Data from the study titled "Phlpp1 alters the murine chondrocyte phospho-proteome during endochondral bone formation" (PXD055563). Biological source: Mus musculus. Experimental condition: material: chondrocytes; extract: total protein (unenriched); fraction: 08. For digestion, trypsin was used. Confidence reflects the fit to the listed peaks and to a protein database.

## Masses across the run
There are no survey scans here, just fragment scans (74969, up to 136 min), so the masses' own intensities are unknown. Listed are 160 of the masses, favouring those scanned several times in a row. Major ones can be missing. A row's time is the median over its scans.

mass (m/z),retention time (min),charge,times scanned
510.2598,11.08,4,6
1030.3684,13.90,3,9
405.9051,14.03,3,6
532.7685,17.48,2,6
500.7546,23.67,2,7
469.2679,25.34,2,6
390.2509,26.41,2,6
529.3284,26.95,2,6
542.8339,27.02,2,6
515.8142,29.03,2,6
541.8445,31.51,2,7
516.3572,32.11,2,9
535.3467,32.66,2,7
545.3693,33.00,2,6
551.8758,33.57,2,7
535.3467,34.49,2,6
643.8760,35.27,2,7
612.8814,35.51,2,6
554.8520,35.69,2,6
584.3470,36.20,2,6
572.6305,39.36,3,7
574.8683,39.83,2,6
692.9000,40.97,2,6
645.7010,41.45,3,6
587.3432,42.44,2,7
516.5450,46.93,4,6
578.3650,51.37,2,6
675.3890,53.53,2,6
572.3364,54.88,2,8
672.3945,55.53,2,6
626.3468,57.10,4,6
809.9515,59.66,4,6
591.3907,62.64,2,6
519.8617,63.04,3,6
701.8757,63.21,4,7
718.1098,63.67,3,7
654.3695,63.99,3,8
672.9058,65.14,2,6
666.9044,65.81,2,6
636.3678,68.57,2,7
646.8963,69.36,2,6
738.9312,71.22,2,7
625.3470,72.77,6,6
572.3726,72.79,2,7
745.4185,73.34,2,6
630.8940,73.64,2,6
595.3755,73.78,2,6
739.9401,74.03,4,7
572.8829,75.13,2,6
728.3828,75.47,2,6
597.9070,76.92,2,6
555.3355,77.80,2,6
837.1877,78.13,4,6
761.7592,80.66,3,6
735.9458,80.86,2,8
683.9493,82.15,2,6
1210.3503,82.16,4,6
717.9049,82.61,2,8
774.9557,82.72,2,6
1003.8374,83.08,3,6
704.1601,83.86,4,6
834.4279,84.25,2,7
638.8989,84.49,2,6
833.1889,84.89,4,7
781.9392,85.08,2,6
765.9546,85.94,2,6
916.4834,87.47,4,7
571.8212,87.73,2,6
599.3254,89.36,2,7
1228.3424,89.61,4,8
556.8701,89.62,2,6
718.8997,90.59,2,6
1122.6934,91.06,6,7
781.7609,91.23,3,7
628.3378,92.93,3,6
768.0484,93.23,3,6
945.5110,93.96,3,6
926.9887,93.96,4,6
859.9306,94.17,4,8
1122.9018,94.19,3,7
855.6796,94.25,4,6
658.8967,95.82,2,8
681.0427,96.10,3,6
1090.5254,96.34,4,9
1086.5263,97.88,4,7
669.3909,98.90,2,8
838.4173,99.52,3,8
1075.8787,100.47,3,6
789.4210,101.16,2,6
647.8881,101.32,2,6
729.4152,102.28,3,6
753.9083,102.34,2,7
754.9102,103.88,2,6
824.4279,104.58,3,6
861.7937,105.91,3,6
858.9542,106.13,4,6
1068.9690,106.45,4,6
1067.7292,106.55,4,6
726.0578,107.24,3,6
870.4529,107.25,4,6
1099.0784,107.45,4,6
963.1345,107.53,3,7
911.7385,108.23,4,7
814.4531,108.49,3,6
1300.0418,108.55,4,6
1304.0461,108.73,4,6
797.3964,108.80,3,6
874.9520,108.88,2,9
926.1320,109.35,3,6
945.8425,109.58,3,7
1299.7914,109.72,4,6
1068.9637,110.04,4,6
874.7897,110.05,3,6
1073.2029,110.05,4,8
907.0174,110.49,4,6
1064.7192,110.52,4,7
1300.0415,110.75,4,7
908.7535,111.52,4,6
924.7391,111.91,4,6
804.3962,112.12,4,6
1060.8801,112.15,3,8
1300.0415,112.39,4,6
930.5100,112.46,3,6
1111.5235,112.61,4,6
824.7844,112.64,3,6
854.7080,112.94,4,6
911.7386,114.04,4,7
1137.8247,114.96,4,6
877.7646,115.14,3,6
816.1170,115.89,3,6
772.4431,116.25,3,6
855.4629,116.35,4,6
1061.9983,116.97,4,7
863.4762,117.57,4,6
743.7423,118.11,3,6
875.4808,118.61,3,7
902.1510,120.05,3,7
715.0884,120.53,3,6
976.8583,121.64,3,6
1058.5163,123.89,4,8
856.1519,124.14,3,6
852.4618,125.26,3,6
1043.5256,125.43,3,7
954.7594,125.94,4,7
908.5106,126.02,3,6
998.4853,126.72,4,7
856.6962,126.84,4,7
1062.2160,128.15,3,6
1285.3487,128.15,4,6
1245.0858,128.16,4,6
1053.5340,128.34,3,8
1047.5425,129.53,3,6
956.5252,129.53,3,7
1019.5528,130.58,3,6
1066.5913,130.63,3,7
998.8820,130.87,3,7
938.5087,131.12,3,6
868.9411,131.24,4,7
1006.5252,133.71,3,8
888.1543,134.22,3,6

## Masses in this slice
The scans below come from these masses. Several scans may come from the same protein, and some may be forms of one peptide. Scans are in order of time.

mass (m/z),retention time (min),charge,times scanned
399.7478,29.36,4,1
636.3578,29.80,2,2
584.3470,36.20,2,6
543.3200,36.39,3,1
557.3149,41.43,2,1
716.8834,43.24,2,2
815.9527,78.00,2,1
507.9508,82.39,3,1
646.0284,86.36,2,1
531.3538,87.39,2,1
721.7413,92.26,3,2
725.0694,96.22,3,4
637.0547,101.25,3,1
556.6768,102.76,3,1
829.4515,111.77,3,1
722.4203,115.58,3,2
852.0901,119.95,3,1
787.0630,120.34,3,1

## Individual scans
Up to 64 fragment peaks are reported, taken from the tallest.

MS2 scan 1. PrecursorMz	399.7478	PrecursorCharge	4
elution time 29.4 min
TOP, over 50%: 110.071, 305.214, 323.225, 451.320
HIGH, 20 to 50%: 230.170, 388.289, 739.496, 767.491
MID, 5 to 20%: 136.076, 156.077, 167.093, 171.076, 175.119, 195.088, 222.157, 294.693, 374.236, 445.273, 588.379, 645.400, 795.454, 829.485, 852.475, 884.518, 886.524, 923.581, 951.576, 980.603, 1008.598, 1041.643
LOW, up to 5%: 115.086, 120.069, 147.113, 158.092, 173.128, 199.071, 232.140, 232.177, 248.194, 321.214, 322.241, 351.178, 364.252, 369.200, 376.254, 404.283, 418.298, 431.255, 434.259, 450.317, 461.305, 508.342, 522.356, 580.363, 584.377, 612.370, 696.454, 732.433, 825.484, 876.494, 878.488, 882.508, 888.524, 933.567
What it could be: no peptide assigned

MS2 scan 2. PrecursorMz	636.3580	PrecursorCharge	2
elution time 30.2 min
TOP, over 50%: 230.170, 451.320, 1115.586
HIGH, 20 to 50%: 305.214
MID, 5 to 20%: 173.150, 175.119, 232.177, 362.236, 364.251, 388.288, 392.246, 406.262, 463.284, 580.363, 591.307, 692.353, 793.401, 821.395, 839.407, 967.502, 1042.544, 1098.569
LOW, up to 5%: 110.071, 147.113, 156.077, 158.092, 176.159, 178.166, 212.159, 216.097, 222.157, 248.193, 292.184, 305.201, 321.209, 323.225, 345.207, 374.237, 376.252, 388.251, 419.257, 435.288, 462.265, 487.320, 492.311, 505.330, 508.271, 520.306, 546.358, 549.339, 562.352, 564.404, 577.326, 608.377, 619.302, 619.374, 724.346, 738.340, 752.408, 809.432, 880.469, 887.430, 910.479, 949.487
What it could be:
#1 (+304.21)-SAGDGEK(+304.21) 99%
Assignments: {"y1": 451.320, "intact tag": 305.214, "b1": 392.246, "b5": 692.353, "b6": 821.395, "y2": 580.363, "a1": 364.251, "b2": 463.284, "a6": 793.401, "y6": 880.469, "y5": 809.432, "y4": 752.408, "b3": 520.306, "a2": 435.288, "y3-H2O": 619.374, "a3": 492.311, "y2-H2O": 562.352}

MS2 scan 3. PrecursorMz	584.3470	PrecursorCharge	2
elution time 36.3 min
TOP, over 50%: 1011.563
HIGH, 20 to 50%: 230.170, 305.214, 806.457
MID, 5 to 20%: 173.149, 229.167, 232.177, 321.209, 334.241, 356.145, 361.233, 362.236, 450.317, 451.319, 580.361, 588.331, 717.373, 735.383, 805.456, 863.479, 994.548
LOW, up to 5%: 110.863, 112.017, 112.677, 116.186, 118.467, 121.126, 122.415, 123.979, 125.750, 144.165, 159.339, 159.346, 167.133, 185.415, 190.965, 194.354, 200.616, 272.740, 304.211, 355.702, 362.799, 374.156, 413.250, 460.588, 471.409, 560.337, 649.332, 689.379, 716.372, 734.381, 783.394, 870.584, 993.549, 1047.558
What it could be: none found

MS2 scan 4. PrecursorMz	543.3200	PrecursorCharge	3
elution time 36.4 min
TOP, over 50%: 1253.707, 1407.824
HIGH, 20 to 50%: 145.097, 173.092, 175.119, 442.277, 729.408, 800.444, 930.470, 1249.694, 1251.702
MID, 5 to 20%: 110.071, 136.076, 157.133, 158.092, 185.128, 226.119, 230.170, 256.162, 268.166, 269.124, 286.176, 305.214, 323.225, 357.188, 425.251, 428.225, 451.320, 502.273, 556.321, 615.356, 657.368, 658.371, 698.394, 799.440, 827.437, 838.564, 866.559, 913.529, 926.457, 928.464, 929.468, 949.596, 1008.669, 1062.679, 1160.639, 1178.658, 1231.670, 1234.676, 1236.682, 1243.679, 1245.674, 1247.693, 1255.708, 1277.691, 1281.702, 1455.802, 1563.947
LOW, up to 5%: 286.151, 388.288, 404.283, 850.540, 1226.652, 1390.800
What it could be:
#1 (+304.21)-K(+304.21)EM(+15.99)IAQQR 90%
Assignments: {"y1": 175.119, "intact tag": 305.214, "y6-CH4SO": 698.394, "b4-CH4SO": 1062.679, "b2": 866.559, "y1-NH3": 158.092, "y7-CH4SO": 827.437, "b3-CH4SO": 949.596, "y4": 502.273, "a2": 838.564, "y5": 615.356, "y2-NH3": 286.151}

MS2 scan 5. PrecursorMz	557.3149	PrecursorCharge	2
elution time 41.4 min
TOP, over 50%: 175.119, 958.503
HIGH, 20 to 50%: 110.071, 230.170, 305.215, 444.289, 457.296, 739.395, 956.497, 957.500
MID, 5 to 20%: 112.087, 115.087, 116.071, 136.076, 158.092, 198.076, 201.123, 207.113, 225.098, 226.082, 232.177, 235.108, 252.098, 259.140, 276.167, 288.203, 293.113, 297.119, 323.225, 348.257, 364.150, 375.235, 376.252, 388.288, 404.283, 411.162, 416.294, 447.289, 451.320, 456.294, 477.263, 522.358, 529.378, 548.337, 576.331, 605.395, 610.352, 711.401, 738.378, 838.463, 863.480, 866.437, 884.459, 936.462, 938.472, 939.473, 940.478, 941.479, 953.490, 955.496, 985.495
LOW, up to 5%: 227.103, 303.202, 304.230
What it could be:
#1 (+304.21)-AAYEVTR 99%
Assignments: {"y1": 175.119, "b4": 739.395, "intact tag": 305.215, "y3": 375.235, "b3": 610.352, "imm. Y": 136.076, "b2": 447.289, "y1-NH3": 158.092, "y2-NH3": 259.140, "b1": 376.252, "internal AYE": 364.150, "y2": 276.167, "y6": 738.378, "imm. R-NH3": 112.087, "b5": 838.463, "a1": 348.257, "a4": 711.401}

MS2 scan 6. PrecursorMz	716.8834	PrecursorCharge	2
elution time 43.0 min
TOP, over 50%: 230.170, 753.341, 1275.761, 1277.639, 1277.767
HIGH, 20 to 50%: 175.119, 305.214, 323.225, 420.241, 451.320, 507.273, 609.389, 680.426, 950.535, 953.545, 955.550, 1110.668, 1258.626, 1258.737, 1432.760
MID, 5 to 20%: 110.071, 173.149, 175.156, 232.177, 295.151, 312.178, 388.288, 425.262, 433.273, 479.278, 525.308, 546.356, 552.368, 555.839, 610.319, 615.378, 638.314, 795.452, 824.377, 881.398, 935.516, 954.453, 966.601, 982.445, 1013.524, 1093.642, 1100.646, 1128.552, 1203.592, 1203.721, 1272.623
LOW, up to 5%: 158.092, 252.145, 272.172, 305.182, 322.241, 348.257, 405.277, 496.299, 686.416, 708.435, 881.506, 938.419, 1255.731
What it could be:
#1 (+304.21)-DSMDAGTK(+304.21) 99%
Assignments: {"b4": 753.341, "b1": 420.241, "y4": 680.426, "y3": 609.389, "b2": 507.273, "y1": 451.320, "intact tag": 305.214, "p": 1432.760, "b5": 824.377, "b6": 881.398, "y2": 552.368, "y7": 1013.524, "b3": 638.314, "a3": 610.319, "y5": 795.452, "a2": 479.278, "a7": 954.453, "b7": 982.445}

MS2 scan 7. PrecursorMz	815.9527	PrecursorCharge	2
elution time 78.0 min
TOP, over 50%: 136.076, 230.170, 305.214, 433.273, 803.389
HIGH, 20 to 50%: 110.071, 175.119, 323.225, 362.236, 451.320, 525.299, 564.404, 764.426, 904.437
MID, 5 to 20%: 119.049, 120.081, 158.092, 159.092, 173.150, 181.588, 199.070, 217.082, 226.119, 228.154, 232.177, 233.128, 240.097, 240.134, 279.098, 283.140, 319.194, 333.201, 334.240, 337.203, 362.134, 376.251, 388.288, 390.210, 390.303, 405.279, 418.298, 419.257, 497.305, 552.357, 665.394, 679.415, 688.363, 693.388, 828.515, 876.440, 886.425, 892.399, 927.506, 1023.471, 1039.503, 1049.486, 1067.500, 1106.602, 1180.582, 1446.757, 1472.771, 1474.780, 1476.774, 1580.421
What it could be:
#1 (+304.21)-GYYDTYLK(+304.21) 99%
Assignments: {"imm. Y": 136.076, "intact tag": 305.214, "b4": 803.389, "y1": 451.320, "b1": 362.236, "b2": 525.299, "b5": 904.437, "y2": 564.404, "b6": 1067.500, "a2": 497.305, "a6": 1039.503, "y4": 828.515, "b3": 688.363, "b6-H2O": 1049.486, "b5-H2O": 886.425, "b7": 1180.582, "y6": 1106.602, "a1": 334.240, "a5": 876.440}

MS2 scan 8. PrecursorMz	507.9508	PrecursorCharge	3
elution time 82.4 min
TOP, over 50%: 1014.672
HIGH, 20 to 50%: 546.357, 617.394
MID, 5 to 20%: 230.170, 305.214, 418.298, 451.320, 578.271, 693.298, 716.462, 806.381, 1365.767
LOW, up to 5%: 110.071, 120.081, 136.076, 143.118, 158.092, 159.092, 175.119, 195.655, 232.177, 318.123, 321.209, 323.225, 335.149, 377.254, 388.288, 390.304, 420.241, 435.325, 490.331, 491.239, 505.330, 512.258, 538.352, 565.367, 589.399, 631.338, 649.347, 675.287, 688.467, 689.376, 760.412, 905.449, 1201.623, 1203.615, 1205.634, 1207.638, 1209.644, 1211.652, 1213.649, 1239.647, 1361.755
What it could be:
#1 (+304.21)-IQAVIDSGVC(+57.02)R 99%
Assignments: {"b3": 617.394, "b2": 546.357, "b1": 418.298, "y5": 578.271, "y6": 693.298, "y7": 806.381, "b4": 716.462, "intact tag": 305.214, "y1": 175.119, "y2-NH3": 318.123, "a1": 390.304, "y4": 491.239, "a3": 589.399, "y6-H2O": 675.287, "a4": 688.467, "y1-NH3": 158.092, "y2": 335.149, "y8": 905.449}

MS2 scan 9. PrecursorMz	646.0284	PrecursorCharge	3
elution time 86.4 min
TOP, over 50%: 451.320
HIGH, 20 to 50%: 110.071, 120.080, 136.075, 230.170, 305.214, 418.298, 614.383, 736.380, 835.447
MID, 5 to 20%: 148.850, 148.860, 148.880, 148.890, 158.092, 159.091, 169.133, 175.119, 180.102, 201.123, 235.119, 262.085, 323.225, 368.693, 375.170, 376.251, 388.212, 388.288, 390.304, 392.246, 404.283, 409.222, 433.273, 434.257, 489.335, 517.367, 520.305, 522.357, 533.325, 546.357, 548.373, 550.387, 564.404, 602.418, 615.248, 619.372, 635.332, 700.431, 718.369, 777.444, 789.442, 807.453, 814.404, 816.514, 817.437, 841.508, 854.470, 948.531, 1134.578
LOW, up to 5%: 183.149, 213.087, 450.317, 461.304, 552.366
What it could be:
#1 (+304.21)-SQDTVLM(+15.99)NLYK(+304.21) 99%
Assignments: {"y1": 451.320, "y2": 614.383, "b5": 835.447, "b4": 736.380, "intact tag": 305.214, "imm. Y": 136.075, "b3": 635.332, "b6": 948.531, "b4-H2O": 718.369, "b2": 520.305, "a5": 807.453, "b1": 392.246, "b5-H2O": 817.437, "y4": 841.508, "internal LM(+15.99)N": 375.170}

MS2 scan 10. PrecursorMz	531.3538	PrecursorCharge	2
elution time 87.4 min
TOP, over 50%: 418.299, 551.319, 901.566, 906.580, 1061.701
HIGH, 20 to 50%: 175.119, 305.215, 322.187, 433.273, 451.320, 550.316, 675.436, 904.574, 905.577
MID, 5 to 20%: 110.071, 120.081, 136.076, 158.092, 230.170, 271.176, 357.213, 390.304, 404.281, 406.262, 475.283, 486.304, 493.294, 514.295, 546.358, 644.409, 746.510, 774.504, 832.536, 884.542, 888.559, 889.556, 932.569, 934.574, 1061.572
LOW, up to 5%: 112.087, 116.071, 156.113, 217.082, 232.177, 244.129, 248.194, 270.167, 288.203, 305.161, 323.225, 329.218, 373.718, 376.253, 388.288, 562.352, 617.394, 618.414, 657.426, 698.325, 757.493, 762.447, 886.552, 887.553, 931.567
What it could be:
#1 (+304.21)-ILSGVIR 60%
Assignments: {"p": 1061.701, "b1": 418.299, "y1": 175.119, "intact tag": 305.215, "b4": 675.436, "a1": 390.304, "b5": 774.504, "y2-NH3": 271.176, "y1-NH3": 158.092, "y6": 644.409, "a5": 746.510, "y5-NH3": 514.295, "internal LSGV": 357.213, "y2": 288.203, "internal SGV": 244.129, "b3": 618.414, "imm. R-NH3": 112.087, "b4-H2O": 657.426}

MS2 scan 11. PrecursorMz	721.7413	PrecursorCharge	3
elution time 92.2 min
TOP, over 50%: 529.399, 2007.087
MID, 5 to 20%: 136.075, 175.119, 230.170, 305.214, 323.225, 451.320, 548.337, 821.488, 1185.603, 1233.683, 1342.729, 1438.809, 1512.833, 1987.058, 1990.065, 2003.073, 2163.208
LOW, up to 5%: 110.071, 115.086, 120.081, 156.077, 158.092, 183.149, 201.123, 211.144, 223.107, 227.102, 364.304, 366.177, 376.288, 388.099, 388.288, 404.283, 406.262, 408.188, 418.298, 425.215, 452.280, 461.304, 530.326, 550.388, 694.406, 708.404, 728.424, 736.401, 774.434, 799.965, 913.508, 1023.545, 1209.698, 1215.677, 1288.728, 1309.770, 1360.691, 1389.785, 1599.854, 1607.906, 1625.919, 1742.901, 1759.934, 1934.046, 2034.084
What it could be:
#1 (+304.21)-VGSPERPLSDLGLISYR 99%
Assignments: {"y11": 1233.683, "y7": 821.488, "p": 2163.208, "intact tag": 305.214, "y1": 175.119, "b3": 548.337, "b12": 1512.833, "imm. Y": 136.075, "b10": 1342.729, "y9": 1023.545, "b13": 1625.919, "b1": 404.283, "b13-H2O": 1607.906, "y12": 1389.785, "y16": 1759.934, "b2": 461.304, "y3-NH3": 408.188, "y6": 708.404, "b9-H2O": 1209.698, "a1": 376.288, "y1-NH3": 158.092, "y16-NH3": 1742.901, "y3": 425.215, "y11-H2O": 1215.677, "b5": 774.434, "b3-H2O": 530.326}

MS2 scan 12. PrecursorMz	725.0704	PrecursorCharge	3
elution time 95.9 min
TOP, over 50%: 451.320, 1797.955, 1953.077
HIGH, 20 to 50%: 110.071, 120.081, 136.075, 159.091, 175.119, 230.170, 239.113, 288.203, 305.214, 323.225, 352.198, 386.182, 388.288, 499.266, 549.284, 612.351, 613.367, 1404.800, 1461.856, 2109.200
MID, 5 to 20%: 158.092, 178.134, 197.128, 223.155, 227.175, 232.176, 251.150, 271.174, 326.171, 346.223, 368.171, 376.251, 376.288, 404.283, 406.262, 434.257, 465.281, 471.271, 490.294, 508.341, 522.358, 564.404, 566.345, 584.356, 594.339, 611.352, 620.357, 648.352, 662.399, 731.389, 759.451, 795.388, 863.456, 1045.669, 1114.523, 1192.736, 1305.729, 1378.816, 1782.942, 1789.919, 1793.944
What it could be:
#1 (+304.21)-EDVM(+15.99)WFK(+304.21)PVELR 99%
Assignments: {"y2": 288.203, "intact tag": 305.214, "b2": 549.284, "y5": 613.367, "imm. F": 120.081, "y1": 175.119, "imm. W": 159.091, "y9-CH4SO": 1461.856, "b3": 648.352, "y8": 1378.816, "y7": 1192.736, "b4-CH4SO": 731.389, "b1": 434.257, "a1": 406.262, "a3": 620.357, "internal PVE": 326.171, "b4": 795.388, "y6": 1045.669, "y2-NH3": 271.174, "y1-NH3": 158.092}

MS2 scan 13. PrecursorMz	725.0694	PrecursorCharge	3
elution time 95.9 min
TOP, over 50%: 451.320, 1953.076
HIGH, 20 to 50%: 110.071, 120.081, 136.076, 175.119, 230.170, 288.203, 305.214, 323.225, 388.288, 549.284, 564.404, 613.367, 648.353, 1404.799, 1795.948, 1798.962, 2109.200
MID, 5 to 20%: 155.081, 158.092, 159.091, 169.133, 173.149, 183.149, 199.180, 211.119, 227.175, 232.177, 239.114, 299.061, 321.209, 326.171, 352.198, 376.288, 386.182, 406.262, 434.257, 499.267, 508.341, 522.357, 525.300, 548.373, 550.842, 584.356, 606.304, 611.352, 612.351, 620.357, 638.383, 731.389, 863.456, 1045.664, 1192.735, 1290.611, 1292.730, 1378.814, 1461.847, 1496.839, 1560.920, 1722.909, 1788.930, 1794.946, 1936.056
The same precursor as scan 12 and at about the same time. Shared peaks include scan 12's b2, b3, y1, y2, y5, y6, y7 and y8.
What it could be:
#1 (+304.21)-EDVM(+15.99)WFK(+304.21)PVELR 99%
Assignments: {"intact tag": 305.214, "y2": 288.203, "imm. F": 120.081, "b2": 549.284, "y5": 613.367, "y1": 175.119, "b3": 648.353, "imm. W": 159.091, "a1": 406.262, "a3": 620.357, "b1": 434.257, "y10-CH4SO": 1560.920, "y7": 1192.735, "y11-NH3": 1722.909, "y8": 1378.814, "b7-CH4SO": 1496.839, "y6": 1045.664, "internal PVE": 326.171, "y9-CH4SO": 1461.847, "b4-CH4SO": 731.389, "y1-NH3": 158.092}

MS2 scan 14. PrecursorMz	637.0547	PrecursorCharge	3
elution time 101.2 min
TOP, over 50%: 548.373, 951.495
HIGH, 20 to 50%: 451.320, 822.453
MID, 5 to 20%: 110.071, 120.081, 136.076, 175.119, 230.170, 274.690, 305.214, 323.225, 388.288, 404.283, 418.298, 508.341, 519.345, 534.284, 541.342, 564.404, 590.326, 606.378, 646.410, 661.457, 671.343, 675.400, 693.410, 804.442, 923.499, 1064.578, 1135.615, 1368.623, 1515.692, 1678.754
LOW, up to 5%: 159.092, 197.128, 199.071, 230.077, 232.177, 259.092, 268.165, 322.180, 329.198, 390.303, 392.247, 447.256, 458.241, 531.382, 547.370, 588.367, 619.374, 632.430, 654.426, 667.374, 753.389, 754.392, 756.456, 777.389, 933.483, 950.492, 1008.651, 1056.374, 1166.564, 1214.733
What it could be:
#1 (+304.21)-LTSSEEIALLPK(+304.21) 99%
Assignments: {"b6": 951.495, "y2": 548.373, "y1": 451.320, "b5": 822.453, "intact tag": 305.214, "b1": 418.298, "b4": 693.410, "b8": 1135.615, "b4-H2O": 675.400, "b3": 606.378, "b5-H2O": 804.442, "y2 2+": 274.690, "b7": 1064.578, "b2": 519.345, "y3": 661.457, "a6": 923.499, "internal EE": 259.092, "b3-H2O": 588.367, "a1": 390.303, "b6-H2O": 933.483}

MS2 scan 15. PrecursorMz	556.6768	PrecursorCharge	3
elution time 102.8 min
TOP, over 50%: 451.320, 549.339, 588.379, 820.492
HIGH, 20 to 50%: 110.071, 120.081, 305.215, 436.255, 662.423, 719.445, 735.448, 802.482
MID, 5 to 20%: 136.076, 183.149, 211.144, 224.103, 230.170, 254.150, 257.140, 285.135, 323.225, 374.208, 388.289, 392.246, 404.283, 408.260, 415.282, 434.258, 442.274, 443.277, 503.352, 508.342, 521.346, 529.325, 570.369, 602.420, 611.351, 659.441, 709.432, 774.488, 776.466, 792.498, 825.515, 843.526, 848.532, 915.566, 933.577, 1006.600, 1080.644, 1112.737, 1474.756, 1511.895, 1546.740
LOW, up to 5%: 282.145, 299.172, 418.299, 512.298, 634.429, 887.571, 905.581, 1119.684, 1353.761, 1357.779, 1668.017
What it could be:
#1 (+304.21)-MLIGTIFHK(+304.21) 99%
Assignments: {"y1": 451.320, "y2": 588.379, "b2": 549.339, "b5": 820.492, "b4": 719.445, "b3": 662.423, "b1": 436.255, "y3": 735.448, "b5-H2O": 802.482, "imm. F": 120.081, "imm. H": 110.071, "intact tag": 305.215, "b6": 933.577, "b6-H2O": 915.566, "a5": 792.498, "y6": 1006.600, "internal FH": 285.135, "b7": 1080.644, "a1": 408.260, "y2-H2O": 570.369, "internal FH-CO": 257.140, "y4": 848.532, "a2": 521.346, "y7": 1119.684, "a6": 905.581, "a3": 634.429, "p": 1668.017}

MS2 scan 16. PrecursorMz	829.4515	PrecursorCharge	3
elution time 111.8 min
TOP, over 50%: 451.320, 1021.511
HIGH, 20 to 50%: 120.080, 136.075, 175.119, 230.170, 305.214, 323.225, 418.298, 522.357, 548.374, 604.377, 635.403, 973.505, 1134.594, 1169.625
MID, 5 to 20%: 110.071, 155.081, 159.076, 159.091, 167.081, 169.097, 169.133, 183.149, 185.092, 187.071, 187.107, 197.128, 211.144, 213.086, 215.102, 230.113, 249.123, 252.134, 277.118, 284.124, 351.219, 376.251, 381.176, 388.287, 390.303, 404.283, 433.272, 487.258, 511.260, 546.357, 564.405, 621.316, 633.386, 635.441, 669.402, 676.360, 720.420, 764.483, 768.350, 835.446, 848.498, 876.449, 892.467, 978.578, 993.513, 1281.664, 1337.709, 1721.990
What it could be:
#1 (+304.21)-LWPFVSDPAPVPSSQAAVSAR 90%
Assignments: {"b1": 418.298, "b2": 604.377, "y10": 973.505, "imm. F": 120.080, "intact tag": 305.214, "y12": 1169.625, "y1": 175.119, "b4": 848.498, "a1": 390.303, "internal DPAP": 381.176, "y10 2+": 487.258, "y9": 876.449, "y14": 1337.709, "imm. W": 159.091, "internal DPA": 284.124}
Looks chimeric with: (+304.21)-LQSSDGEIFEVDVEIAK(+304.21), 3+, precursor 829.79. Ions: y1 451.320, y2 522.357, b2 546.357, b3 633.386, y3 635.441, b4 720.420, y4 764.483, b5 835.446, b6 892.467, y6 978.578, b7 1021.511, b8 1134.594, b9 1281.664

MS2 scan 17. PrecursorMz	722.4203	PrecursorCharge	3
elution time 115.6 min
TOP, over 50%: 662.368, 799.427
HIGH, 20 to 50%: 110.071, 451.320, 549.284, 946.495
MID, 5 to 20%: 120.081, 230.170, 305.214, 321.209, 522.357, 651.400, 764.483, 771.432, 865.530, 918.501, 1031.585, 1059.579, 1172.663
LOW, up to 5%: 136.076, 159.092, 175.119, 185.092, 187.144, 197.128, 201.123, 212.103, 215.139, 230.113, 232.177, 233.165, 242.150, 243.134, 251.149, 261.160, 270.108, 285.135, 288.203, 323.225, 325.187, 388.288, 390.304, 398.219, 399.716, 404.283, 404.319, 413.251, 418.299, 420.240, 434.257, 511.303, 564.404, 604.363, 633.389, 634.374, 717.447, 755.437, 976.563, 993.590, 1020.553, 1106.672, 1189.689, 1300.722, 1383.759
What it could be:
#1 (+304.21)-EDIHFILQTLEAK(+304.21) 99%
Assignments: {"b4": 799.427, "b3": 662.368, "b5": 946.495, "b2": 549.284, "imm. H": 110.071, "y1": 451.320, "y2": 522.357, "b6": 1059.579, "y3": 651.400, "a4": 771.432, "imm. F": 120.081, "y5": 865.530, "intact tag": 305.214, "y4": 764.483, "a5": 918.501, "a6": 1031.585, "b7": 1172.663, "b9-H2O": 1383.759, "internal IHF": 398.219, "y7": 1106.672, "a3": 634.374, "internal IH": 251.149, "y6": 993.590, "y6-NH3": 976.563, "b1": 434.257, "y3-H2O": 633.389, "b8": 1300.722, "internal FI-CO": 233.165, "internal QT-H2O": 212.103, "internal TL": 215.139, "internal LQ": 242.150, "internal HF": 285.135, "internal FI": 261.160, "internal TL-CO": 187.144, "internal IHFI": 511.303, "internal LE": 243.134, "internal TL-H2O": 197.128, "internal QT": 230.113}

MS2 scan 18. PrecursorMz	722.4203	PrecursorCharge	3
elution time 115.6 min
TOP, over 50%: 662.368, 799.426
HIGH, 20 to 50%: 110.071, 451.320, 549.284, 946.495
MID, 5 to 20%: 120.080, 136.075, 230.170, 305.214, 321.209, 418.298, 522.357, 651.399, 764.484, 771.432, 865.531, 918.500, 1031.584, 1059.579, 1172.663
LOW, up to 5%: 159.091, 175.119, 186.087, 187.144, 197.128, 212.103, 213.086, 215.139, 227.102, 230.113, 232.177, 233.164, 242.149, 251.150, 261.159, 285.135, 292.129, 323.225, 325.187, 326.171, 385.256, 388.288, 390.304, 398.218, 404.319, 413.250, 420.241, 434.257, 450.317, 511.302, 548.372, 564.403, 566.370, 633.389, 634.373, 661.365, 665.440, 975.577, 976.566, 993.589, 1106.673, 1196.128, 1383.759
The same precursor as scan 17 and at about the same time. Shared peaks include that scan's b7, y1, y2, y3, y4, y5, y6 and y7.
What it could be:
#1 (+304.21)-EDIHFILQTLEAK(+304.21) 99%
Assignments: {"b4": 799.426, "b3": 662.368, "b5": 946.495, "b2": 549.284, "imm. H": 110.071, "y1": 451.320, "b6": 1059.579, "y2": 522.357, "a4": 771.432, "y3": 651.399, "intact tag": 305.214, "imm. F": 120.080, "y5": 865.531, "a5": 918.500, "y4": 764.484, "a6": 1031.584, "b7": 1172.663, "b9-H2O": 1383.759, "y7": 1106.673, "a3": 634.373, "y6": 993.589, "internal IH": 251.150, "internal IHF": 398.218, "y3-H2O": 633.389, "internal LQ": 242.149, "internal FI-CO": 233.164, "y6-NH3": 976.566, "internal TL-CO": 187.144, "internal FI": 261.159, "internal QT-H2O": 212.103, "b1": 434.257, "internal TL": 215.139, "y6-H2O": 975.577, "internal TL-H2O": 197.128, "internal IHFI": 511.302, "internal QT": 230.113, "internal HF": 285.135}

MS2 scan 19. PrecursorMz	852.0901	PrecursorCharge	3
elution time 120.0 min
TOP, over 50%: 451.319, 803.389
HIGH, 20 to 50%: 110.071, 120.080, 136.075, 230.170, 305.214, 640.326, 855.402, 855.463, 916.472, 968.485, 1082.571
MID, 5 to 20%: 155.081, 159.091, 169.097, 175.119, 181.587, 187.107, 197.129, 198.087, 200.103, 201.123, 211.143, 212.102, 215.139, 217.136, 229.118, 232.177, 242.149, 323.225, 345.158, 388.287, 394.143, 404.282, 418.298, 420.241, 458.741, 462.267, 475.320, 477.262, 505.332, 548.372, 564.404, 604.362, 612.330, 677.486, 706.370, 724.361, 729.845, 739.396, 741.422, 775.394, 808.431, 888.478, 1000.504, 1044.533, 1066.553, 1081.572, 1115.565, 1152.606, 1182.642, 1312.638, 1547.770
What it could be: unidentified

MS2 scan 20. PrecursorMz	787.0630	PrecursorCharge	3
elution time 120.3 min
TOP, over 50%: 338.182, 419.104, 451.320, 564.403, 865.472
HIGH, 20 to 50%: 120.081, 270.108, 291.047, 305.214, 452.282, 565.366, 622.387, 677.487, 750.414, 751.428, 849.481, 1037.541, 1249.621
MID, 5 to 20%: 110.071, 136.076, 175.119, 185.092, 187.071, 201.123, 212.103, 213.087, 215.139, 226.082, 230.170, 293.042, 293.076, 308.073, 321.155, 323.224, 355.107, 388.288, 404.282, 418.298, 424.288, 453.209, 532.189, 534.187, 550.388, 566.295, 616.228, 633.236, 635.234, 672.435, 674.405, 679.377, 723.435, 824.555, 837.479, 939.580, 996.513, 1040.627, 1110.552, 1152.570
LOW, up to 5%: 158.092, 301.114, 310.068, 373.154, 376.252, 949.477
What it could be:
#1 (+304.21)-FIGENMNPDGMVALLDYR 99%
Assignments: {"y2": 338.182, "b5": 865.472, "y11": 1249.621, "b4": 751.428, "y9": 1037.541, "b1": 452.282, "b2": 565.366, "y7": 849.481, "b3": 622.387, "internal PDG": 270.108, "intact tag": 305.214, "y6": 750.414, "imm. F": 120.081, "y1": 175.119, "imm. Y": 136.076, "b7": 1110.552, "y10": 1152.570, "internal PD": 213.087, "b6": 996.513, "a4": 723.435, "a1": 424.288, "y3": 453.209, "y2-NH3": 321.155, "internal GE": 187.071, "internal PD-CO": 185.092, "y5": 679.377, "a5": 837.479, "y4": 566.295, "internal NP": 212.103, "y1-NH3": 158.092, "internal GEN": 301.114}

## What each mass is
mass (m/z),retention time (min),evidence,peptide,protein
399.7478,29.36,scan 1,no label,-
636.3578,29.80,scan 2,(+304.21)-SAGDGEK(+304.21),Cwc27
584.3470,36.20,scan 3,no label,-
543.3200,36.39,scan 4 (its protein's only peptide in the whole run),(+304.21)-K(+304.21)EM(+15.99)IAQQR,Smndc1 (rests on one peptide)
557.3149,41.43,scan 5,(+304.21)-AAYEVTR,Stxbp2
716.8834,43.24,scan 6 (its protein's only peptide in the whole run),(+304.21)-DSMDAGTK(+304.21),Fam136a (rests on one peptide)
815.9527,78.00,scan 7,(+304.21)-GYYDTYLK(+304.21),Mthfs
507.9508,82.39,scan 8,(+304.21)-IQAVIDSGVC(+57.02)R,Kpna6
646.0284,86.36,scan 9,(+304.21)-SQDTVLM(+15.99)NLYK(+304.21),Tsr1
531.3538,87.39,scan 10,(+304.21)-ILSGVIR (uncertain),"Stxbp2, if the peptide is right"
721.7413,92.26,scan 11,(+304.21)-VGSPERPLSDLGLISYR,Kat7
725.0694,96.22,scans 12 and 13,(+304.21)-EDVM(+15.99)WFK(+304.21)PVELR,Tsr1
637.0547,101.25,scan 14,(+304.21)-LTSSEEIALLPK(+304.21),Mthfs
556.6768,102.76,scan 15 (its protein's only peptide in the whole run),(+304.21)-MLIGTIFHK(+304.21),Pon3 (rests on one peptide)
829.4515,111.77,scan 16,(+304.21)-LWPFVSDPAPVPSSQAAVSAR,Stxbp2
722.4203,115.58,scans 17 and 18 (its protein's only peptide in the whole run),(+304.21)-EDIHFILQTLEAK(+304.21),Rpp38 (rests on one peptide)
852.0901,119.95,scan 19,no label,-
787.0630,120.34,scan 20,(+304.21)-FIGENMNPDGMVALLDYR,Tpt1

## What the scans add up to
- Scans 5 and 16: 2 peptides of Syntaxin-binding protein 2 (Stxbp2, Q64324). These scans cover residues 495-515 and 549-555 of its 593 residues. Scan 10 may belong here too.
- Scans 7 and 14: 2 peptides of 5-formyltetrahydrofolate cyclo-ligase (Mthfs, Q9D110). These scans cover residues 95-106 and 151-158 of its 203 residues.
- Scans 9, 12 and 13: 2 peptides of Pre-rRNA-processing protein TSR1 homolog (Tsr1, Q5SWD9). These scans cover residues 720-731 and 760-770 of its 803 residues.